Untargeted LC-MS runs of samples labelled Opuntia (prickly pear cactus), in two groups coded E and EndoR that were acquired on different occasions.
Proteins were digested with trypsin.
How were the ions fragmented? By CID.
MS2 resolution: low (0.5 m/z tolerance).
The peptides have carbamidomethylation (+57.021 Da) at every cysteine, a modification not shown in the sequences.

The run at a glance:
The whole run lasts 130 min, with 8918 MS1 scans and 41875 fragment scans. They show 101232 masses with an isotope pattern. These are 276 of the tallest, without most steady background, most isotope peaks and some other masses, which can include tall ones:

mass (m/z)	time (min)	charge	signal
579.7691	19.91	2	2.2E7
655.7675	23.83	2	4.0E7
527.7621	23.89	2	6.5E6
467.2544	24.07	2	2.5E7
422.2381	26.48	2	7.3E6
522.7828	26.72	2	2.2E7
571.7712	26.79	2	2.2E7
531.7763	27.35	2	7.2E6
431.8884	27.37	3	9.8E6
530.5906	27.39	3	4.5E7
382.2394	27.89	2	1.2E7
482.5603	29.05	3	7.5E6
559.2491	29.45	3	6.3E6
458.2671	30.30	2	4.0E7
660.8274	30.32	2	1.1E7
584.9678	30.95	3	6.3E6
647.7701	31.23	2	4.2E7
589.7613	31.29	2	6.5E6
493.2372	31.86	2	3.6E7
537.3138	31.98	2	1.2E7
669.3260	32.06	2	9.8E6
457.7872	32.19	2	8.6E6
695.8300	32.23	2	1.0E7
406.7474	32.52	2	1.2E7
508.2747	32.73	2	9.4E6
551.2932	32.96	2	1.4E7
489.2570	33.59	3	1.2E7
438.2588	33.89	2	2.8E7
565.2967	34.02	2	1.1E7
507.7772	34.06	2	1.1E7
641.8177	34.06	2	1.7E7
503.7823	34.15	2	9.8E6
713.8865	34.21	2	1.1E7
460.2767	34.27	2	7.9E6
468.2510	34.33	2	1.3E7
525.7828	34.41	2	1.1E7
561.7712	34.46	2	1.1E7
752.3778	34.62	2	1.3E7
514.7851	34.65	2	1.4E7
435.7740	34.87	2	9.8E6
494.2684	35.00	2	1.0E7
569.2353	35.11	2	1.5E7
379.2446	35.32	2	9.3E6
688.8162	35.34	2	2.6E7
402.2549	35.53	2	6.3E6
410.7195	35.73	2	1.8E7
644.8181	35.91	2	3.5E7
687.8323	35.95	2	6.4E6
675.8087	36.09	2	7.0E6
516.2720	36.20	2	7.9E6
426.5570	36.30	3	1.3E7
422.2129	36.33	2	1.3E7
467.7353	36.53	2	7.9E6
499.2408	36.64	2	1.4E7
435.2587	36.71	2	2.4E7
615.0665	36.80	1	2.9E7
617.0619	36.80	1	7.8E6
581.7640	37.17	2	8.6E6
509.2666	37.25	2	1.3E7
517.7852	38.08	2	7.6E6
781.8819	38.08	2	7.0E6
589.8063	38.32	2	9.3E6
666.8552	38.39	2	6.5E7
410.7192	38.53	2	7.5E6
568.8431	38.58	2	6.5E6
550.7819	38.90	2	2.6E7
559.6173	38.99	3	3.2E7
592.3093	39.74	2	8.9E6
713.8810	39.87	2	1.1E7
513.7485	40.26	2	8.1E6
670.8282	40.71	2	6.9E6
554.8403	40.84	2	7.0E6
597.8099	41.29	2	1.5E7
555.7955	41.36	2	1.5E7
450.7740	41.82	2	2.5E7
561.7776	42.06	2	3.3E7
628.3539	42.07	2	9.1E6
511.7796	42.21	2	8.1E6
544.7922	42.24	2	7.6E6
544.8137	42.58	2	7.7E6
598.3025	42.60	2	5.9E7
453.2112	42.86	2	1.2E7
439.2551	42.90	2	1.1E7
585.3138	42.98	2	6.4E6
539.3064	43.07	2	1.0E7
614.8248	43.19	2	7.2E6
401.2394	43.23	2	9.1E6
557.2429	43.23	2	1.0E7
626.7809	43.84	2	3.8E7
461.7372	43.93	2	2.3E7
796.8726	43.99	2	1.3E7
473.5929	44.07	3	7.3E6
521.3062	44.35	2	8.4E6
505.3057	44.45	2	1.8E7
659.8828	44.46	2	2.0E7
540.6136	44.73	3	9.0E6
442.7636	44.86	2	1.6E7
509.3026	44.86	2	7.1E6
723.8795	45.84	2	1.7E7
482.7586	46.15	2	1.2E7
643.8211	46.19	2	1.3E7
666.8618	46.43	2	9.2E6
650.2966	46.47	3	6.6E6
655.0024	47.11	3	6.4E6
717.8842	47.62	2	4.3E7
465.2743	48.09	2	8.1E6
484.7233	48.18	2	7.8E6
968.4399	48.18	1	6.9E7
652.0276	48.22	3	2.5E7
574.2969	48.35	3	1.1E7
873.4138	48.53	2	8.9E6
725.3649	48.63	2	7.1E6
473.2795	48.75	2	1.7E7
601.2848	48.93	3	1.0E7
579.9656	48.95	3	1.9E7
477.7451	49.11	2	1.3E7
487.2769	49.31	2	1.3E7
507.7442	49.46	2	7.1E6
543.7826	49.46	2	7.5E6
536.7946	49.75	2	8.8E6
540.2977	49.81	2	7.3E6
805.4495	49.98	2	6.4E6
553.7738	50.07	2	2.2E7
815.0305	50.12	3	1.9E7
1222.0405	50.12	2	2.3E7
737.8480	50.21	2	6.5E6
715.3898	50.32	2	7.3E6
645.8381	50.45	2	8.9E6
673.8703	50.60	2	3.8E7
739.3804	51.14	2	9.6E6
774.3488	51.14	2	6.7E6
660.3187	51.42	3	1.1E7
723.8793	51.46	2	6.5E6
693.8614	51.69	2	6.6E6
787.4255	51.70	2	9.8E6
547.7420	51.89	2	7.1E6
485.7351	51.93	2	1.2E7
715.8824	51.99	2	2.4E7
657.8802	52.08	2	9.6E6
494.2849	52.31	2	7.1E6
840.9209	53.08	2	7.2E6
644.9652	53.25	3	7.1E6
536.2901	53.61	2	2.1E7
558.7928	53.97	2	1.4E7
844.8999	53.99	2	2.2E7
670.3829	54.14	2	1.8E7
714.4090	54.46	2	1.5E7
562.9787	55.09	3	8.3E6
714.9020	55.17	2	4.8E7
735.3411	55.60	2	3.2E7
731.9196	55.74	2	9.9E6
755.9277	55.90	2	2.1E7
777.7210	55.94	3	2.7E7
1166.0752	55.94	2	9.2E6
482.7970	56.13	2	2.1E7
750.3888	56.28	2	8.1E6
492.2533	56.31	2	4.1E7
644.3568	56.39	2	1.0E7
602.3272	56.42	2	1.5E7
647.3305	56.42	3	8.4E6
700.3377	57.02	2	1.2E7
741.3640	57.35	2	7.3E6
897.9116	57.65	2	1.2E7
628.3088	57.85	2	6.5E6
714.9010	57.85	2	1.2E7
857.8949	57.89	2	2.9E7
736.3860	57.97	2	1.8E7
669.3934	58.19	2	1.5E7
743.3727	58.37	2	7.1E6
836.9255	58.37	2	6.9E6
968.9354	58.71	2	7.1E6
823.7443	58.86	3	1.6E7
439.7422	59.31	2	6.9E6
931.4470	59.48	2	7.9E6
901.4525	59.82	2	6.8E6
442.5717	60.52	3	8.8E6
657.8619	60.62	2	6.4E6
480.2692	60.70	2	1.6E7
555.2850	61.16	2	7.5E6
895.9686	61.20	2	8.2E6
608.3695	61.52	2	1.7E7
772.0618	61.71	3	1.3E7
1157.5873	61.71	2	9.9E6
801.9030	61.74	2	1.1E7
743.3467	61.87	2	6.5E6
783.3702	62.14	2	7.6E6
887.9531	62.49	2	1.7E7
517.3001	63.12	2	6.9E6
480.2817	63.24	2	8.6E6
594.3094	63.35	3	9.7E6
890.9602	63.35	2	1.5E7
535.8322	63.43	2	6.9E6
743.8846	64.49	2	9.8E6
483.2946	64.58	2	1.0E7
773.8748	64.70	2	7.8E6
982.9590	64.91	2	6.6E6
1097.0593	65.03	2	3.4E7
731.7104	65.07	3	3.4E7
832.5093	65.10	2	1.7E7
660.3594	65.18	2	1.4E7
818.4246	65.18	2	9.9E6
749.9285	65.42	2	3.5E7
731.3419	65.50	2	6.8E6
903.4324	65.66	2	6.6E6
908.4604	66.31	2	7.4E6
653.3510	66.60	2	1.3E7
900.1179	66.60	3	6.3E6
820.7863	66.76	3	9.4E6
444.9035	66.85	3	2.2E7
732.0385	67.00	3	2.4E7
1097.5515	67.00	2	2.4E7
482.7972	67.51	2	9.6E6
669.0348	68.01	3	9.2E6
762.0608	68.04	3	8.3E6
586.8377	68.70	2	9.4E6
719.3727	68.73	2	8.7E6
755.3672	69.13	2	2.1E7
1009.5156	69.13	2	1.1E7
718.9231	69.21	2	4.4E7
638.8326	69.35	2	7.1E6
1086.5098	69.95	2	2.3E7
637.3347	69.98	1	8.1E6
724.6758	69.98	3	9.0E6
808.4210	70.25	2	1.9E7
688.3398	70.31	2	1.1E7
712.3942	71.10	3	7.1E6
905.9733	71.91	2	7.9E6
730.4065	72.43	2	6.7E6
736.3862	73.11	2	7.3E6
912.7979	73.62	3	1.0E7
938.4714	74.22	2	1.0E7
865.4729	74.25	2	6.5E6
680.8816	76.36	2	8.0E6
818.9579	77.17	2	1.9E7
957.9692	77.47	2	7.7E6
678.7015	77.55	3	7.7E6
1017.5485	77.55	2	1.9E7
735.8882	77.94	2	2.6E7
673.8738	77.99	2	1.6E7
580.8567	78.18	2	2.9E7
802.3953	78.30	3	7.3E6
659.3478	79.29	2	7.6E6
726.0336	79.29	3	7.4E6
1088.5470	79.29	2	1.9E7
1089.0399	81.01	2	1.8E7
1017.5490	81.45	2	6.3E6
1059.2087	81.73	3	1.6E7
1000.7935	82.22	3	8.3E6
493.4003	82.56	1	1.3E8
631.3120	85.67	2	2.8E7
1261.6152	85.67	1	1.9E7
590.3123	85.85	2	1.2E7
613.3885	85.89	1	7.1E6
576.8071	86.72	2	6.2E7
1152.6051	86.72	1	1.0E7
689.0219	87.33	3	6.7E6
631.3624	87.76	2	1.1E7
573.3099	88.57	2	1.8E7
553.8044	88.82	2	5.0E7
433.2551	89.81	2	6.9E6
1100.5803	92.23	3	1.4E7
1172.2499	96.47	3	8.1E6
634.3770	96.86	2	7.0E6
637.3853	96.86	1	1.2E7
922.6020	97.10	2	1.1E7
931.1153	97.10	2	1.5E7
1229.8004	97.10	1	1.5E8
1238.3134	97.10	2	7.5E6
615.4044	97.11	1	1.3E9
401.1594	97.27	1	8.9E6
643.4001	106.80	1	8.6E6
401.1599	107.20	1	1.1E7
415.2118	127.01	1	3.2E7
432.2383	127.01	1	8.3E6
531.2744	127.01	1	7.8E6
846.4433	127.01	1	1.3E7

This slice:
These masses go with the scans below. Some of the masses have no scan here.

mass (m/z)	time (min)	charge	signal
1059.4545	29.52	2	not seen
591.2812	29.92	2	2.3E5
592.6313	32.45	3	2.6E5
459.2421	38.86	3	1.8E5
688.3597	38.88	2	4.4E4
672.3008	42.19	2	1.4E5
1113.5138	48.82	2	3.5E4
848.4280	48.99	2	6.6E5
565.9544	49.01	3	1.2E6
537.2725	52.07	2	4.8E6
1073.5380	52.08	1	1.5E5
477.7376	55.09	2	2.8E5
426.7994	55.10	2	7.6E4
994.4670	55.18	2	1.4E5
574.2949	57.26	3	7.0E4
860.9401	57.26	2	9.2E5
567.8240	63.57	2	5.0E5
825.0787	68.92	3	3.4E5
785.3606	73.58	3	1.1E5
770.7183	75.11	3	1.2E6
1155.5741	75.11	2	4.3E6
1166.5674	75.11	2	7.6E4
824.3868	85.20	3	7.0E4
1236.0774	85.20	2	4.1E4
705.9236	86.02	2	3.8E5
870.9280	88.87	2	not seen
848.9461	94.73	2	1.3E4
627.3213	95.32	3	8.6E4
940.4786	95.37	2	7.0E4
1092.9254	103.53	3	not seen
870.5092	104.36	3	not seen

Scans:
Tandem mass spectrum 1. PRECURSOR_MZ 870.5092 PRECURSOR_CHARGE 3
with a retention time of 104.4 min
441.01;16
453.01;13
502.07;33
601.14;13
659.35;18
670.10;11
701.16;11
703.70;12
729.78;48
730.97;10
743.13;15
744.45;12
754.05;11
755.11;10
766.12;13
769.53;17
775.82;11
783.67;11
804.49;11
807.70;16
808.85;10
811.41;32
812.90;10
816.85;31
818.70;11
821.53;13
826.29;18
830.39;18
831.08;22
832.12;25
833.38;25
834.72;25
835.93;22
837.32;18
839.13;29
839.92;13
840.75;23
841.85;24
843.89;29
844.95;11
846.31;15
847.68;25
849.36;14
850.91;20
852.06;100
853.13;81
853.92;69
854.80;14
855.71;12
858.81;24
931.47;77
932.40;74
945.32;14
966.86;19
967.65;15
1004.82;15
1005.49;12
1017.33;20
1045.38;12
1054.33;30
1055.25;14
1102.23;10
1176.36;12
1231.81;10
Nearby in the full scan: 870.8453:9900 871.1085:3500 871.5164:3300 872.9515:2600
Interpreted peaks:
ion	m/z
y4	502.07
y8	830.39
b8	769.53
Ranking:
1. AAILDTALLQALVLTGQSSAAVELLK (very likely, 90%)

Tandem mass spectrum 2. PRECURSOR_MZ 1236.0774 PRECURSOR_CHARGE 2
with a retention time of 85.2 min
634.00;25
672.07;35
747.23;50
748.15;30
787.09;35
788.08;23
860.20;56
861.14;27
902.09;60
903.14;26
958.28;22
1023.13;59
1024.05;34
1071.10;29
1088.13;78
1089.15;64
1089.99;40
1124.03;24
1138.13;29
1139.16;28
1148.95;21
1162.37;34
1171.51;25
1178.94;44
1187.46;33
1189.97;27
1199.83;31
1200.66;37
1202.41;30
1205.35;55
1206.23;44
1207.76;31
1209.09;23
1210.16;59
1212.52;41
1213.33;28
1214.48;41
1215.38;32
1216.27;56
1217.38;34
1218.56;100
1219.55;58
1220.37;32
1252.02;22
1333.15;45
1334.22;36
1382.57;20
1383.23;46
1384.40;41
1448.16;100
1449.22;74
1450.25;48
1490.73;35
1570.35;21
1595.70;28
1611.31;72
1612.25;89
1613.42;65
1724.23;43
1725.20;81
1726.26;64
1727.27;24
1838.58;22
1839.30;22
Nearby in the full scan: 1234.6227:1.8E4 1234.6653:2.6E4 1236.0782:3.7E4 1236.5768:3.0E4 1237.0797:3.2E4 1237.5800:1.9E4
Interpreted peaks:
ion	m/z
y7	672.07
y8	787.09
y9	902.09
y10	1088.13
y12	1333.15
y13	1448.16
y14	1611.31
b5	634.00
b6	747.23
b7	860.20
b8	1023.13
b9	1138.13
b11	1383.23
y10-NH3	1071.10
b15-H2O	1838.58
b15-NH3	1839.30
b6 isotope	748.15
b7 isotope	861.14
y9 isotope	903.14
b8 isotope	1024.05
y10 isotope	1089.15
y12 isotope	1334.22
b11 isotope	1384.40
y13 isotope	1449.22
y14 isotope	1612.25
Ranking:
1. YLDELILYDNMWDDGNSLGPK (near certain, 99%)

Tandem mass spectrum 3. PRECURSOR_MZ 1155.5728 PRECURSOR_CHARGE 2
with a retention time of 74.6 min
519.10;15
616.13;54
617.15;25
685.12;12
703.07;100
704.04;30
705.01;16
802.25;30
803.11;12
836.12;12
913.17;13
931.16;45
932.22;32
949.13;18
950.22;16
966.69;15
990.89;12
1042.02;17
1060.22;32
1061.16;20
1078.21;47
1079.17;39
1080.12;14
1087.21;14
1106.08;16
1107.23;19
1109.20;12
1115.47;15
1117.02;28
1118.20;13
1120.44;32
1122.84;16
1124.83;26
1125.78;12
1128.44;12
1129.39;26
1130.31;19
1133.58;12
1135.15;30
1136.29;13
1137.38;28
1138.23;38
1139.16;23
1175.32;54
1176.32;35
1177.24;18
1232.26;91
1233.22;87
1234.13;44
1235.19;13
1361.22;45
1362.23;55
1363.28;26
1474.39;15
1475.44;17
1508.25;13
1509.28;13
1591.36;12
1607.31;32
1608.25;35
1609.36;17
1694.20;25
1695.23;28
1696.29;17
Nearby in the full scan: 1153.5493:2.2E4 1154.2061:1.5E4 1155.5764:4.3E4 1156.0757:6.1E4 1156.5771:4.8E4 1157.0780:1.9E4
Interpreted peaks:
ion	m/z
y5	519.10
y6	616.13
y7	703.07
y9	931.16
y11	1175.32
y13	1361.22
y14	1474.39
y18++	966.69
b7	836.12
b8	949.13
b10	1135.15
b13	1508.25
b14	1607.31
y7-H2O	685.12
y9-H2O	913.17
b9-H2O	1060.22
y8 or y15++	802.25
y10 or b9	1078.21
y12 or b11	1232.26
y6 isotope	617.15
y7 isotope	704.04
y9 isotope	932.22
b9-H2O isotope	1061.16
b10 isotope	1136.29
y11 isotope	1176.32
y14 isotope	1475.44
b13 isotope	1509.28
b14 isotope	1608.25
Ranking:
1. LTYTLDEIEGPFEVSPDGTVK (near certain, 99%)

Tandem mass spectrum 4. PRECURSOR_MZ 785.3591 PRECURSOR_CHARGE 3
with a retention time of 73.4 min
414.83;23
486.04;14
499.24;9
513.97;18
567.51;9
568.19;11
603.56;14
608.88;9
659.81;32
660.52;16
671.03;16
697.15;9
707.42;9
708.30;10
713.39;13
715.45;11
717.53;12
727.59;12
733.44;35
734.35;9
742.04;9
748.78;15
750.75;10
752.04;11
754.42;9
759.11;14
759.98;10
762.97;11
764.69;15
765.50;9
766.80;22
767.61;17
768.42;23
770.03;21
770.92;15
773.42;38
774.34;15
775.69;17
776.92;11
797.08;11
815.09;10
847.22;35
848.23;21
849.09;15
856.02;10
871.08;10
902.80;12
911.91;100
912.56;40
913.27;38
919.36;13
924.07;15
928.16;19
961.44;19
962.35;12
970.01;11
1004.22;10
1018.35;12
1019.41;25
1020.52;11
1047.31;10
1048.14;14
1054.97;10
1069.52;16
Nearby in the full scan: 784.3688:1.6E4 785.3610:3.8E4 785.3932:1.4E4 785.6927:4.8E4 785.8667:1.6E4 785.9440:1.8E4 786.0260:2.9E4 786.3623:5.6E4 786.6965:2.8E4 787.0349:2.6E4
Interpreted peaks:
ion	m/z
y11++	603.56
y12++	659.81
y13++	733.44
y15++	847.22
y16++	911.91
y17++	961.44
y19++	1069.52
b19++	1054.97
Ranking:
1. ESTDVEDLFIAHISGMDTM(+15.99)AR (toss-up, 60%)
2. ESTDVEDLFIAHISGM(+15.99)DTMAR (long shot, 35%)
The peaks do not settle the modification site.

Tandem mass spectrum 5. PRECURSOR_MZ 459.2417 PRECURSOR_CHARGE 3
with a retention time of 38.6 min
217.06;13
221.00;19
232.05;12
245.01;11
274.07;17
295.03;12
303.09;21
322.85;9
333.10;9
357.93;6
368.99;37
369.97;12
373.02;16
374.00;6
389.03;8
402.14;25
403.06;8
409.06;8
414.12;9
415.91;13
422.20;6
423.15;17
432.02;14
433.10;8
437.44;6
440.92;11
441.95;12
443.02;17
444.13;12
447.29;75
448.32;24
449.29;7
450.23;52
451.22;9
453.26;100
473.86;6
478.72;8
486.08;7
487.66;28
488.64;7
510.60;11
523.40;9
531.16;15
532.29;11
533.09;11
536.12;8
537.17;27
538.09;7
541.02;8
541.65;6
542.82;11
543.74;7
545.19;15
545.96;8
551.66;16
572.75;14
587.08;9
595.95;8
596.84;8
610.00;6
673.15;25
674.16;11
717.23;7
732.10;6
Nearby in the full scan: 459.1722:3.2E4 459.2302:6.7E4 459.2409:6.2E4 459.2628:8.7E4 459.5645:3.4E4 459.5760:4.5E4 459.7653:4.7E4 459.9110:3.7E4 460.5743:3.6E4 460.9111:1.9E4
Interpreted peaks:
ion	m/z
y2	232.05
y3	303.09
y4	402.14
y5	531.16
y6++	322.85
b2	295.03
b8++	487.66
b9++	537.17
b10++	572.75
b3 or b7++	423.15
precursor-H2O+++	453.26
y4 isotope	403.06
Ranking:
1. FFQHTALEVAGR (near certain, 99%)

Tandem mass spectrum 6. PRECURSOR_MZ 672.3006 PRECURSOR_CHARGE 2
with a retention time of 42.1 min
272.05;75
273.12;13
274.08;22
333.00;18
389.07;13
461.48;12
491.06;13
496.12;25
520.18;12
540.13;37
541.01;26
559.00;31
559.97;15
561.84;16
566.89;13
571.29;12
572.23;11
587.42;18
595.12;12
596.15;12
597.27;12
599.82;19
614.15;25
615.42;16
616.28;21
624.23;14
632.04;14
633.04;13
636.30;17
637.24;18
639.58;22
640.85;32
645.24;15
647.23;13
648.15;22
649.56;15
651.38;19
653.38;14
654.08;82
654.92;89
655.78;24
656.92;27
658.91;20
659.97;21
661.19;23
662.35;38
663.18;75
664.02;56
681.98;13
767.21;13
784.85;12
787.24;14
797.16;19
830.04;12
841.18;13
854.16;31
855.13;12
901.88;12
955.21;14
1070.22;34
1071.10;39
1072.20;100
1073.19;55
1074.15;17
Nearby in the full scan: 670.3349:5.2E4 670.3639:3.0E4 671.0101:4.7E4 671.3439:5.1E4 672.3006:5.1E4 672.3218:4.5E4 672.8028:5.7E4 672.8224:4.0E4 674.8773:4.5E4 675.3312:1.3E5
Interpreted peaks:
ion	m/z
y2	333.00
y3	496.12
y4	595.12
y6	797.16
y7	854.16
y8	955.21
y9	1070.22
b2	274.08
b3	389.07
b6	662.35
precursor-H2O++	663.18
y7 isotope	855.13
Ranking:
1. LCDTGN(+0.98)SVYWK (near certain, 98%)

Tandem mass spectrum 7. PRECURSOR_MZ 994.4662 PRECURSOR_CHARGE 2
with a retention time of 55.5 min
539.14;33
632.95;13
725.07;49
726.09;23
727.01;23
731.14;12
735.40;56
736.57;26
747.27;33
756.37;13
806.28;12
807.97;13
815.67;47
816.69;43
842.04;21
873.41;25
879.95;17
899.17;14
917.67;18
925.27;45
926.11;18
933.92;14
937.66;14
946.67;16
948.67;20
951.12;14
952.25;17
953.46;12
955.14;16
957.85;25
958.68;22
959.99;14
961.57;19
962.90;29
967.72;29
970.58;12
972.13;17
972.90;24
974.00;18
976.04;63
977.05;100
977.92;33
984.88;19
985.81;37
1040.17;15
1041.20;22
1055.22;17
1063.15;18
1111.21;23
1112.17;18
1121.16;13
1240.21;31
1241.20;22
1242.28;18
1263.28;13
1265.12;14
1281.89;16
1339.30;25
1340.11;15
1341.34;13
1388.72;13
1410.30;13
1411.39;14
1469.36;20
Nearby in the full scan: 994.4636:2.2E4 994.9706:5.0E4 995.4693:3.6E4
Interpreted peaks:
ion	m/z
y4	539.14
y5	725.07
y7	925.27
y8	1040.17
y9	1111.21
y10	1240.21
y11	1339.30
y12	1410.30
y14++	815.67
y15++	873.41
b10	1063.15
b12	1263.28
b7-NH3	731.14
y5 isotope	726.09
y7 isotope	926.11
y9 isotope	1112.17
y10 isotope	1241.20
y11 isotope	1340.11
y12 isotope	1411.39
Ranking:
1. NQDGYAVEADSLWLHNR (near certain, 99%)

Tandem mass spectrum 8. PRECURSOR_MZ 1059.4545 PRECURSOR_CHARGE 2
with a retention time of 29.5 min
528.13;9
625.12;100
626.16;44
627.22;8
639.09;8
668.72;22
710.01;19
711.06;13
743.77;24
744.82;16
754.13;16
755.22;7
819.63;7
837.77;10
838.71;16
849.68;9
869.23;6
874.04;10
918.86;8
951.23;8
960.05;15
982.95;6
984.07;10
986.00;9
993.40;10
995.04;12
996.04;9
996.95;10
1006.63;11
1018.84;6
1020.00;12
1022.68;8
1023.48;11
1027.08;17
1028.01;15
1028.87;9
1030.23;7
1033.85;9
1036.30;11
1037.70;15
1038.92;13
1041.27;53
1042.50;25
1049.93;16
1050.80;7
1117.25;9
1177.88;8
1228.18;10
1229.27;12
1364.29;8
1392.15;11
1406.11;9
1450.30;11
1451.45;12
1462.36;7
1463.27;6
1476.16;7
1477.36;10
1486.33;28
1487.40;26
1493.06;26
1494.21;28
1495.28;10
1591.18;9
Interpreted peaks:
ion	m/z
y5	528.13
y6	625.12
y8	869.23
y13	1462.36
y17++	960.05
b12	1364.29
y6 isotope	626.16
y13 isotope	1463.27
Ranking:
1. QAQAQEAYDEDDEPPGAQR (near certain, 99%)

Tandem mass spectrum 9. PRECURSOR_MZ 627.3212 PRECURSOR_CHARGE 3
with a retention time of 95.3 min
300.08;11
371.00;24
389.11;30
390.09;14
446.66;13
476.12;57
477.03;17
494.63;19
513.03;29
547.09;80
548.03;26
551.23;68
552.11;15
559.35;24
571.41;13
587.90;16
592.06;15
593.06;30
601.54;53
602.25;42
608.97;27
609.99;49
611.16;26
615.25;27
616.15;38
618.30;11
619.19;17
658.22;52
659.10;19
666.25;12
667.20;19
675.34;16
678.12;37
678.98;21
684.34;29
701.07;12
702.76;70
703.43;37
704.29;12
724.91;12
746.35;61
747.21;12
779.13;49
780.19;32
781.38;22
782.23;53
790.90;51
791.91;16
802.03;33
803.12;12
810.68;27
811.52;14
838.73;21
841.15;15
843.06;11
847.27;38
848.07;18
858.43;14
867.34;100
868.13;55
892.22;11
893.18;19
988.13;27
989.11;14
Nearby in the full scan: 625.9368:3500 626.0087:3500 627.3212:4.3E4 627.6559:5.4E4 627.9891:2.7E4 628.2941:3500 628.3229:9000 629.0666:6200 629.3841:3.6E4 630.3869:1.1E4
Interpreted peaks:
ion	m/z
y3	389.11
y4	476.12
y5	547.09
y6	678.12
y7	779.13
y8	892.22
y8++	446.66
y12++	684.34
y14++	790.90
y15++	847.27
b3	300.08
b5	513.03
b8	841.15
b9++	494.63
b10++	551.23
b11++	601.54
b12++	667.20
b13++	702.76
b14++	746.35
b15++	810.68
b16++	867.34
y3-H2O	371.00
b12-H2O++	658.22
y4 isotope	477.03
y5 isotope	548.03
y6 isotope	678.98
y7 isotope	780.19
Ranking:
1. DAINVEQAFLTMASEIK (near certain, 99%)

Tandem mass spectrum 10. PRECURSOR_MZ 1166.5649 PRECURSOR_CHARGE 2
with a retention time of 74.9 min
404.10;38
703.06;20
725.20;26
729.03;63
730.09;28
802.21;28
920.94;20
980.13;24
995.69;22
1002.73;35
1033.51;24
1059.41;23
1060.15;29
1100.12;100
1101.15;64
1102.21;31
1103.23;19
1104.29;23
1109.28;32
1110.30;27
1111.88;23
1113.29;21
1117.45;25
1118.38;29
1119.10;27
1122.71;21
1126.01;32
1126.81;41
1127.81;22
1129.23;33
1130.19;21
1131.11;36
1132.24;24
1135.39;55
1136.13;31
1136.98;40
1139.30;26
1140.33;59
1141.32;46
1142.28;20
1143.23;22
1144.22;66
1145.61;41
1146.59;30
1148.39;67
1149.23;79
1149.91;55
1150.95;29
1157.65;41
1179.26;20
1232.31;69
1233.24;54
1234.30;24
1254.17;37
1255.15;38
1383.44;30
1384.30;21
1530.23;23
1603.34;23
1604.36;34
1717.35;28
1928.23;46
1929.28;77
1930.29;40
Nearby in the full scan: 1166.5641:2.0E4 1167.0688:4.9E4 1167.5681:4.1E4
Interpreted peaks:
ion	m/z
y4	404.10
y7	703.06
y8	802.21
y12	1232.31
y15	1603.34
y19++	1059.41
b6	729.03
b9	1100.12
b11	1254.17
b13	1530.23
y10-H2O	1060.15
b10-H2O	1139.30
b12-H2O	1383.44
precursor-H2O++	1157.65
b6 isotope	730.09
b9 isotope	1101.15
y12 isotope	1233.24
b12-H2O isotope	1384.30
Ranking:
1. LTYTLDEIEGPFEVSPDGTVK + a sodium ion in place of a proton (+21.982 Da) (site open) (toss-up, 40%)

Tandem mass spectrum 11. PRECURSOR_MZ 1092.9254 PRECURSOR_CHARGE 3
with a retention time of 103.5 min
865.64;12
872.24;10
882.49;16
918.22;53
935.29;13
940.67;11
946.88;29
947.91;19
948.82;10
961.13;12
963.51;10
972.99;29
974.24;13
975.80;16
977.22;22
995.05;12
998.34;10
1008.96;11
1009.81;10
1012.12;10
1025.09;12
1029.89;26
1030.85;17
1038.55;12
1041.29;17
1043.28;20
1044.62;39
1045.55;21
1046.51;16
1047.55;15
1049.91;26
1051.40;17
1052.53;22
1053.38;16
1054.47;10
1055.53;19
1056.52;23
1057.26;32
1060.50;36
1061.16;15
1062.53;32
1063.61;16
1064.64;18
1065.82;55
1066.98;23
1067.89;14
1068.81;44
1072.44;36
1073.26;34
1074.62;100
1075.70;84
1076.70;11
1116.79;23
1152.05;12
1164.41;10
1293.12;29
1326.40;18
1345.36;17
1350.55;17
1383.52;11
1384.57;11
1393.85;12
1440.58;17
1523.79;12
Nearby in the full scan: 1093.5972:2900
Interpreted peaks:
ion	m/z
y10	1044.62
b14	1523.79
b17++	918.22
b18++	946.88
b20++	1060.50
b21++	1116.79
b22++	1152.05
y10 isotope	1045.55
Ranking:
1. FVDNTDPAGIDHQLAQLGPELATTLVIVISK selected as M+1 (toss-up, 55%)

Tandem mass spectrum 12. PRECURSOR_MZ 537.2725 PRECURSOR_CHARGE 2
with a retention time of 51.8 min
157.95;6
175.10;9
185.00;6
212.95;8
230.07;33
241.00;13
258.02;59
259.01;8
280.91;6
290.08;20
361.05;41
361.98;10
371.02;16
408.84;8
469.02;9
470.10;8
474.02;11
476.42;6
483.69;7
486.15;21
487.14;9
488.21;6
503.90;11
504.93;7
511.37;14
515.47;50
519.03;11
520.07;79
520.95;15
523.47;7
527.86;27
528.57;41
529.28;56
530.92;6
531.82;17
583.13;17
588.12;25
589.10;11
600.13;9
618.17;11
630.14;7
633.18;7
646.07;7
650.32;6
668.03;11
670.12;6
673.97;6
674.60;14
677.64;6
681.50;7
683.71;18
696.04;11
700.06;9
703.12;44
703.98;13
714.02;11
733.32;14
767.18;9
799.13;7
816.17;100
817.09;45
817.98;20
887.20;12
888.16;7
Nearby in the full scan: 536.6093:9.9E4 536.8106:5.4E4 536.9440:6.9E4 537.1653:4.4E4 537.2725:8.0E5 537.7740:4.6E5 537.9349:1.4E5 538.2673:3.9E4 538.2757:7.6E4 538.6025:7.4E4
Interpreted peaks:
ion	m/z
y1	175.10
y2	290.08
y3	361.05
y4	474.02
y5	588.12
y6	703.12
y7	816.17
y7++	408.84
y8	887.20
b2	258.02
b3	371.02
b4	486.15
b5	600.13
y1-NH3	157.95
y7-NH3	799.13
b5-NH3	583.13
b7-NH3	767.18
a2	230.07
y3 isotope	361.98
y5 isotope	589.10
y6 isotope	703.98
y7 isotope	817.09
y8 isotope	888.16
Ranking:
1. WALDNLADR (near certain, 99%)

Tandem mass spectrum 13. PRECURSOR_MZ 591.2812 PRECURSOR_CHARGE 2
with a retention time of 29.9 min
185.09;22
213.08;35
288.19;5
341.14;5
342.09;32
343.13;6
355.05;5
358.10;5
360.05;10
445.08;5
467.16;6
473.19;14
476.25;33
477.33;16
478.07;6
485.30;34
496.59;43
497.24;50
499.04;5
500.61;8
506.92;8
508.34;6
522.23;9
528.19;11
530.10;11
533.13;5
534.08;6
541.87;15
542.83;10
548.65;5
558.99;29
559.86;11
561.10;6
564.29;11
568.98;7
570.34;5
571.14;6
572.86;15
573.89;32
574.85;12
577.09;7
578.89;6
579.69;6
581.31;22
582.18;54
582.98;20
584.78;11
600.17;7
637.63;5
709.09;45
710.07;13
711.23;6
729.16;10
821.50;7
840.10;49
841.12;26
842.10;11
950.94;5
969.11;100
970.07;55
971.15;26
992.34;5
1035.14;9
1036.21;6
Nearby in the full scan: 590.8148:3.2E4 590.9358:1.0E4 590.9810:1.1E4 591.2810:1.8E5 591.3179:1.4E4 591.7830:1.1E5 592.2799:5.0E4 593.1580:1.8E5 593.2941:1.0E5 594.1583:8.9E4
Interpreted peaks:
ion	m/z
y3	360.05
y4	506.92
y6	709.09
y6++	355.05
y7	840.10
y8	969.11
y8++	485.30
y9++	541.87
b2	213.08
b3	342.09
b4	473.19
b9	1035.14
y5-NH3	577.09
a2	185.09
a4	445.08
precursor-H2O++	582.18
y6 isotope	710.07
y7 isotope	841.12
y8 isotope	970.07
b9 isotope	1036.21
Ranking:
1. VLEMDSM(+15.99)NVK (near certain, 99%)

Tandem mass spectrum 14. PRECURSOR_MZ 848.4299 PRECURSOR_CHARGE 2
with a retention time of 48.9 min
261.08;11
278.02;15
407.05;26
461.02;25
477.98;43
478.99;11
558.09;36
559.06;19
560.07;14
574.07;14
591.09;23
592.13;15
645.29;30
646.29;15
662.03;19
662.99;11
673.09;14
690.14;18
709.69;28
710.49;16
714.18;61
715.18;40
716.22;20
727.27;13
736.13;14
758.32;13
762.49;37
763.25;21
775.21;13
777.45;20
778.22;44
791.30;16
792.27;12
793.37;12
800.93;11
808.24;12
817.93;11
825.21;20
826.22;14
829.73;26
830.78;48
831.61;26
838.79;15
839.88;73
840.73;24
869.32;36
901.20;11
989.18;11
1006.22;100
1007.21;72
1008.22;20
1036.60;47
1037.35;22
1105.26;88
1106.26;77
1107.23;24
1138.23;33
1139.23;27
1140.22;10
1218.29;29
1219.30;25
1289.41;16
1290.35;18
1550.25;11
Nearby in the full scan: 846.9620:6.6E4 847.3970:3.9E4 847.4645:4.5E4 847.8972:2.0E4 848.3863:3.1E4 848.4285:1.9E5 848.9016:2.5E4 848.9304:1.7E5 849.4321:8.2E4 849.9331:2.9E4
Interpreted peaks:
ion	m/z
y4	558.09
y5	714.18
y7	1006.22
y8	1105.26
y10	1289.41
y10++	645.29
y11++	709.69
y12++	791.30
b2	278.02
b3	407.05
b4	477.98
b5	591.09
b6	690.14
b9	1138.23
b12++	775.21
b2-NH3	261.08
b5-NH3	574.07
b6-NH3	673.09
y3 or b4-NH3	461.02
y6-H2O or a7	825.21
y9 or b10-NH3	1218.29
b4 isotope	478.99
y7 isotope	1007.21
y8 isotope	1106.26
b9 isotope	1139.23
Ranking:
1. NYEAIVYERPWQK (near certain, 99%)

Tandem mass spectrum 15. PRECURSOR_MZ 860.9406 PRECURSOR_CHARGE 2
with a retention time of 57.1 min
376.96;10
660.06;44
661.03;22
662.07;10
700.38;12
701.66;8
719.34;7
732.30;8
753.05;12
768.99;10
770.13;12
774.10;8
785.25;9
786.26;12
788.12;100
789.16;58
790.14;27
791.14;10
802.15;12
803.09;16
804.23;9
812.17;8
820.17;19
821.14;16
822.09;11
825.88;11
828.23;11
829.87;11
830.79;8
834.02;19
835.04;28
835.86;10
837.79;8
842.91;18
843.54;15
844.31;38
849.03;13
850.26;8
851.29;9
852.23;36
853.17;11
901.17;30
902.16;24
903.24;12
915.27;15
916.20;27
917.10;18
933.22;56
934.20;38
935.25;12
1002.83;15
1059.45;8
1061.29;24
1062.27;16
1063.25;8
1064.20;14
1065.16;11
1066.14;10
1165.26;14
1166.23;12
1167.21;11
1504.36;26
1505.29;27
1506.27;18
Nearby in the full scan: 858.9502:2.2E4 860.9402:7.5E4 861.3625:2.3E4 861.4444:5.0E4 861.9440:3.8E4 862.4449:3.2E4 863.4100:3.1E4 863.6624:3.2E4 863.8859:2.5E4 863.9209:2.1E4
Interpreted peaks:
ion	m/z
y3	376.96
y5	660.06
y6	788.12
y7	901.17
y8	1064.20
y9	1165.26
y12++	719.34
b8	820.17
b9	933.22
b10	1061.29
y6-H2O	770.13
b8-H2O	802.15
b8-NH3	803.09
b9-H2O	915.27
b9-NH3	916.20
y5 isotope	661.03
y6 isotope	789.16
b8-NH3 isotope	804.23
b9-NH3 isotope	917.10
b9 isotope	934.20
b10 isotope	1062.27
y8 isotope	1065.16
y9 isotope	1166.23
Ranking:
1. LAVSNATYIKPWCPT (near certain, 99%)

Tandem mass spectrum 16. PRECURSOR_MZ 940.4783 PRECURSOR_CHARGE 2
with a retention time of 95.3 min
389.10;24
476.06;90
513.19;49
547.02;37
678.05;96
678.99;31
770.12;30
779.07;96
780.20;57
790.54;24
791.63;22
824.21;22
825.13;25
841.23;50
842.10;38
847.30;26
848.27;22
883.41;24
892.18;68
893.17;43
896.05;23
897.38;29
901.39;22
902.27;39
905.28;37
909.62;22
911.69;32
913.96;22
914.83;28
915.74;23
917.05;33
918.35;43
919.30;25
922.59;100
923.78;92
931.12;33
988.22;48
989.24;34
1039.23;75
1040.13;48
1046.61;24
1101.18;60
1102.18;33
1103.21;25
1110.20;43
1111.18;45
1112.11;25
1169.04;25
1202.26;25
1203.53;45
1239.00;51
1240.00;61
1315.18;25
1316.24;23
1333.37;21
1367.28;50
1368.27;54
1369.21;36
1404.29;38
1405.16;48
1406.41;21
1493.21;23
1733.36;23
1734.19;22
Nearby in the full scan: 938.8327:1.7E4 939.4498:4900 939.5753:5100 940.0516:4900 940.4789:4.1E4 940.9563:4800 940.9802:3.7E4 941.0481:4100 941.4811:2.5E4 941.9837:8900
Same neutral mass as scan 9, in a different charge state and at about the same time. Shared peaks include that scan's y3, y4, y5, y6, y7, y8, y14++ and y15++.
Interpreted peaks:
ion	m/z
y3	389.10
y4	476.06
y5	547.02
y6	678.05
y7	779.07
y8	892.18
y9	1039.23
y10	1110.20
y12	1367.28
y14++	790.54
y15++	847.30
b5	513.19
b7	770.12
b8	841.23
b9	988.22
b10	1101.18
b11	1202.26
b12	1333.37
b13	1404.29
b16	1733.36
b8-NH3	824.21
b12-H2O	1315.18
precursor-H2O++	931.12
y6 isotope	678.99
y7 isotope	780.20
y8 isotope	893.17
b9 isotope	989.24
y9 isotope	1040.13
b10 isotope	1102.18
b12-H2O isotope	1316.24
y12 isotope	1368.27
b16 isotope	1734.19
Ranking:
1. DAINVEQAFLTMASEIK (near certain, 99%)

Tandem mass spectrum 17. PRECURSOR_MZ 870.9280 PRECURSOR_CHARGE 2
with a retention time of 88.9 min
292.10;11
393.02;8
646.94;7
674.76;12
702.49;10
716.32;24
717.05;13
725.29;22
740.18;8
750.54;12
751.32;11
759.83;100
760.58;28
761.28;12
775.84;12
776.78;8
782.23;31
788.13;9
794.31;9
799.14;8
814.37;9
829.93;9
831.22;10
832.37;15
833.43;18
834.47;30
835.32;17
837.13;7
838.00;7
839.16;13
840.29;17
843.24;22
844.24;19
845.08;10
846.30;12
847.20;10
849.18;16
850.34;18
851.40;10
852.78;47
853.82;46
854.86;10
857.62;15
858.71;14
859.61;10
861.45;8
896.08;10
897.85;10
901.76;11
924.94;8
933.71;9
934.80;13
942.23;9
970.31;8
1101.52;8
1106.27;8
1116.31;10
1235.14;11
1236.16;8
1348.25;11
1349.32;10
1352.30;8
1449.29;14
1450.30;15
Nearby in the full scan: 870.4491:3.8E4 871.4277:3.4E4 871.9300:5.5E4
Interpreted peaks:
ion	m/z
y2	292.10
b7	702.49
Ranking:
1. EPPPAPLFEAGELTSW (toss-up, 50%)

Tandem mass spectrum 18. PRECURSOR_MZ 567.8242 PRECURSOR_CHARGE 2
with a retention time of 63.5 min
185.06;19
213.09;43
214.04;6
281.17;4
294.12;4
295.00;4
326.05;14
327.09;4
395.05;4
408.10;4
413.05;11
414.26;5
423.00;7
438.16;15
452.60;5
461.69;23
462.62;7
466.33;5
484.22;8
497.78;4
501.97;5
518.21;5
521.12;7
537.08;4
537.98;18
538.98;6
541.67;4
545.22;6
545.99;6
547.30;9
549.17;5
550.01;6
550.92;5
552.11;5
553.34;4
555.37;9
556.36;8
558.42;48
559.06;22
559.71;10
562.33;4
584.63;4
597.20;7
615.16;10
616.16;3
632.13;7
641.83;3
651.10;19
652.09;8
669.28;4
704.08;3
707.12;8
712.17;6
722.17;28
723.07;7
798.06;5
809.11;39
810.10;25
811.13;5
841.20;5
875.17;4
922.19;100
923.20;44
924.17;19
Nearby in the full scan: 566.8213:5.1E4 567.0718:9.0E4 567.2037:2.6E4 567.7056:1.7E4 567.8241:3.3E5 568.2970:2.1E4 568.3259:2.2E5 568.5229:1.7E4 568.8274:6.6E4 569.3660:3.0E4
Interpreted peaks:
ion	m/z
y2	294.12
y3	423.00
y4	537.98
y5	651.10
y6	722.17
y7	809.11
y8	922.19
y8++	461.69
b2	213.09
b3	326.05
b4	413.05
b5	484.22
b6	597.20
b7	712.17
b8	841.20
y4-NH3	521.12
y6-H2O	704.08
b4-H2O	395.05
a2	185.06
precursor-H2O++	558.42
y4 isotope	538.98
y5 isotope	652.09
y6 isotope	723.07
y7 isotope	810.10
y8 isotope	923.20
Ranking:
1. VLLSALDEFK (near certain, 99%)

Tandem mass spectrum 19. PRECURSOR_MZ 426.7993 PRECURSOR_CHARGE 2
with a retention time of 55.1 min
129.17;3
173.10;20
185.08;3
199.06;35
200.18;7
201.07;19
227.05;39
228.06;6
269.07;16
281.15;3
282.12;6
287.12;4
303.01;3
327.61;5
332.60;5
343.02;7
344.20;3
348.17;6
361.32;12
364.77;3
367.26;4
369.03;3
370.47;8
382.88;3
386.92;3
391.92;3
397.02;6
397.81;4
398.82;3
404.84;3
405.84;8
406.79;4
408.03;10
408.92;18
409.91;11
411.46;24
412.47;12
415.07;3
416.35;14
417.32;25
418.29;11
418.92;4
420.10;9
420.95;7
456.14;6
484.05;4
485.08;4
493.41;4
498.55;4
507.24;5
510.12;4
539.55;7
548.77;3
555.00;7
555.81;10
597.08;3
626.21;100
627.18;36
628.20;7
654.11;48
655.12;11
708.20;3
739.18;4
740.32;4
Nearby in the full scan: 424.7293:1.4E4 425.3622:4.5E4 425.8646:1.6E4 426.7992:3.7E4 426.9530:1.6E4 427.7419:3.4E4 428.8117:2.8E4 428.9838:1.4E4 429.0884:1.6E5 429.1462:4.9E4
Interpreted peaks:
ion	m/z
y6	626.21
b2	227.05
y1-H2O	129.17
a2	199.06
y6 isotope	627.18
Ranking:
1. ILGLIPVK (likely, 80%)

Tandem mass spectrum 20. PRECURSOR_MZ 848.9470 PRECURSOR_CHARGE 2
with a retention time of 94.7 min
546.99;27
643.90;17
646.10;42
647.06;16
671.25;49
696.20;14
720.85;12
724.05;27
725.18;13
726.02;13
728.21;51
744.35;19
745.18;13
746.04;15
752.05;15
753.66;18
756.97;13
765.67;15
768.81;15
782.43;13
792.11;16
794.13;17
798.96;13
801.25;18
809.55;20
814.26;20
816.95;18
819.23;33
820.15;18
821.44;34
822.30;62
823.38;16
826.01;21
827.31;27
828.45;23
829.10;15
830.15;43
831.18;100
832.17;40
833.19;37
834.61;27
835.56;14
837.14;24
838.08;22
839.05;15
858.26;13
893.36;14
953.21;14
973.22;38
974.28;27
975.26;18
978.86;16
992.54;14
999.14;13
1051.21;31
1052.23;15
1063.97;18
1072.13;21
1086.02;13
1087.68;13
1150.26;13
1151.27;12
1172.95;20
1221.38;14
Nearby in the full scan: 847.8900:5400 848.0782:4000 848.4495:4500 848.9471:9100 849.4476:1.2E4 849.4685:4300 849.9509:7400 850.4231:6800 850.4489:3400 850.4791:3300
Interpreted peaks:
ion	m/z
y5	546.99
y6	646.10
y7	745.18
y8	858.26
y9	973.22
y13++	671.25
b7	724.05
b10	1051.21
b11	1150.26
b12	1221.38
y14++ or y7-NH3	728.21
y6 isotope	647.06
b7 isotope	725.18
y9 isotope	974.28
b10 isotope	1052.23
Ranking:
1. (-17.03)-QMLGPDVDLVVADITK (very likely, 95%)

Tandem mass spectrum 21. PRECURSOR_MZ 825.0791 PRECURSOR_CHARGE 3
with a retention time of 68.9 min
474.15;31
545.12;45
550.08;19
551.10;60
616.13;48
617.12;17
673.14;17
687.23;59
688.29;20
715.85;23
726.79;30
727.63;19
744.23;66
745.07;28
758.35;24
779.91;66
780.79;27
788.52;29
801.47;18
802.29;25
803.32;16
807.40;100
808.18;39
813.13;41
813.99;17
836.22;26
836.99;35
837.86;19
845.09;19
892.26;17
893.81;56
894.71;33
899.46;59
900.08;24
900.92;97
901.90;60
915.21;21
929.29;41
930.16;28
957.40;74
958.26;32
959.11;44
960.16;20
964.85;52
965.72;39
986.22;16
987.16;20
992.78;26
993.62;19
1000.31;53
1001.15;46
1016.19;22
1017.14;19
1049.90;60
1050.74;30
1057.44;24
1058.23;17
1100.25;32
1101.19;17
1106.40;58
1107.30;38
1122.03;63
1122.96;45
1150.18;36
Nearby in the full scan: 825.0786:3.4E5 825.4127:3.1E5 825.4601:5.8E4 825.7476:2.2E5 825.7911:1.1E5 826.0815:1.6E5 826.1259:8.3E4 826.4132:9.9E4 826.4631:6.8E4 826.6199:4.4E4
Interpreted peaks:
ion	m/z
y4	474.15
y5	545.12
y6	616.13
y7	687.23
y14++	744.23
y15++	779.91
y16++	836.22
y17++	900.92
y18++	957.40
y19++	992.78
y20++	1057.44
y21++	1122.03
b6	673.14
b7	802.29
b8	915.21
b9	986.22
b10	1100.25
b16++	893.81
b17++	929.29
b18++	964.85
b19++	1000.31
b20++	1049.90
b21++	1106.40
b22++	1150.18
y6 isotope	617.12
y7 isotope	688.29
b7 isotope	803.32
b10 isotope	1101.19
Ranking:
1. TEEEAIELANDTHYGLAAAVLSR (near certain, 99%)

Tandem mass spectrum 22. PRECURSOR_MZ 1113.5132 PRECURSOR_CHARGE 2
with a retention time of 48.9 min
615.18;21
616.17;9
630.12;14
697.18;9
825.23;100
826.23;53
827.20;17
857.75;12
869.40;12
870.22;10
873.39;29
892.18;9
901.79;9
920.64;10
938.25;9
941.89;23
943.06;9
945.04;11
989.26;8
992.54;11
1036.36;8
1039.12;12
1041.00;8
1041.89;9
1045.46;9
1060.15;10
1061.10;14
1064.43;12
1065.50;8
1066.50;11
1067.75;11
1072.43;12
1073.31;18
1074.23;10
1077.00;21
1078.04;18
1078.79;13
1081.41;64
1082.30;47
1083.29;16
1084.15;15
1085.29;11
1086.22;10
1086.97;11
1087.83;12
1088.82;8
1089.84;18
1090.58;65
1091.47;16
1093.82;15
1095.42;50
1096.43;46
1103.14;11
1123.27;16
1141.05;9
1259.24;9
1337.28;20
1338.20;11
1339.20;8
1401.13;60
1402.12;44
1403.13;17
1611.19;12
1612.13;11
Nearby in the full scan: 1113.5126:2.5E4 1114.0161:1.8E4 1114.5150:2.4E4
Interpreted peaks:
ion	m/z
y6	615.18
y8	825.23
y9	938.25
y11	1123.27
b9	1103.14
b12	1401.13
y6 isotope	616.17
y8 isotope	826.23
b12 isotope	1402.12
Ranking:
1. HM(+15.99)IEDDCADNAIPLPNVTGK (toss-up, 50%)

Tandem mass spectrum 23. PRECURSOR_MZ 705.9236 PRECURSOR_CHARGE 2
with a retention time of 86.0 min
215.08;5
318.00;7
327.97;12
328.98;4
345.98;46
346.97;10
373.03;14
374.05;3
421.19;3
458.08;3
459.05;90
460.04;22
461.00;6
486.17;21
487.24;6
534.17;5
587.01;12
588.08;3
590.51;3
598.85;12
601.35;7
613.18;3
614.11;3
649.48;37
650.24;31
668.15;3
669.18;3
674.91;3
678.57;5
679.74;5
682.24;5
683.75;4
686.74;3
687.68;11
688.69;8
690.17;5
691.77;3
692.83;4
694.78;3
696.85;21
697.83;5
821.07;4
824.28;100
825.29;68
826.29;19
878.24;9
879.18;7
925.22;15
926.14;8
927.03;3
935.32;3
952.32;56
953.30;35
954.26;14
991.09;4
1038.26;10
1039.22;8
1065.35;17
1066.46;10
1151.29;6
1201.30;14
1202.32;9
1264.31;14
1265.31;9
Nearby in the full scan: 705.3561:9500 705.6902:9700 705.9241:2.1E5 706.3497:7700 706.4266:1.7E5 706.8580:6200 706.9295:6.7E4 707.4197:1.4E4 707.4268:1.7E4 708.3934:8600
Interpreted peaks:
ion	m/z
y3	373.03
y4	486.17
y7	824.28
y8	952.32
y9	1065.35
y10++	598.85
y11++	649.48
b3	345.98
b4	459.05
b5	587.01
b8	925.22
b9	1038.26
b10	1151.29
b11	1264.31
y8-NH3	935.32
b3-H2O	327.97
a3	318.00
precursor-H2O++	696.85
y3 isotope	374.05
b4 isotope	460.04
y4 isotope	487.24
b5 isotope	588.08
y7 isotope	825.29
b8 isotope	926.14
y8 isotope	953.30
b9 isotope	1039.22
y9 isotope	1066.46
b11 isotope	1265.31
Ranking:
1. (+42.01)-ATMLQPQIILLK (near certain, 99%)

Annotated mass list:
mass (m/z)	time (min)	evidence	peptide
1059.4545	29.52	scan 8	QAQAQEAYDEDDEPPGAQR
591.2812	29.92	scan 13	VLEMDSM(+15.99)NVK
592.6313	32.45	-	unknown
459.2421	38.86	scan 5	FFQHTALEVAGR
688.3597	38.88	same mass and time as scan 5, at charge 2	FFQHTALEVAGR
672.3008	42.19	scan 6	LCDTGN(+0.98)SVYWK
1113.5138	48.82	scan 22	HM(+15.99)IEDDCADNAIPLPNVTGK (only a guess)
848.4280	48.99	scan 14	NYEAIVYERPWQK
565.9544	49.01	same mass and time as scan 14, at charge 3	NYEAIVYERPWQK
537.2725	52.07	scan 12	WALDNLADR
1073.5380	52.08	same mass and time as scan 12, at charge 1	WALDNLADR
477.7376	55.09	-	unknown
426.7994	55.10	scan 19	ILGLIPVK (uncertain)
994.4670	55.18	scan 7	NQDGYAVEADSLWLHNR
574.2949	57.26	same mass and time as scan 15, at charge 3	LAVSNATYIKPWCPT
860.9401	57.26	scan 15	LAVSNATYIKPWCPT
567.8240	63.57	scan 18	VLLSALDEFK
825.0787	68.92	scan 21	TEEEAIELANDTHYGLAAAVLSR
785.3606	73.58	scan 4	ESTDVEDLFIAHISGMDTM(+15.99)AR (site uncertain)
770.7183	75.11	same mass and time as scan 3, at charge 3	LTYTLDEIEGPFEVSPDGTVK
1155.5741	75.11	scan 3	LTYTLDEIEGPFEVSPDGTVK
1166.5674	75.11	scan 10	LTYTLDEIEGPFEVSPDGTVK with a sodium ion in place of a proton (+21.982 Da) (unlocalised) (only a guess)
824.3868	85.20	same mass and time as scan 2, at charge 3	YLDELILYDNMWDDGNSLGPK
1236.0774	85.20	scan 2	YLDELILYDNMWDDGNSLGPK
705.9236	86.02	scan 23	(+42.01)-ATMLQPQIILLK
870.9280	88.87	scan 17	EPPPAPLFEAGELTSW (uncertain)
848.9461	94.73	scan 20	(-17.03)-QMLGPDVDLVVADITK
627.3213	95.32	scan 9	DAINVEQAFLTMASEIK
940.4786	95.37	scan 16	DAINVEQAFLTMASEIK
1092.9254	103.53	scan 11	FVDNTDPAGIDHQLAQLGPELATTLVIVISK selected as M+1 (uncertain)
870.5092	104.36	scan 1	AAILDTALLQALVLTGQSSAAVELLK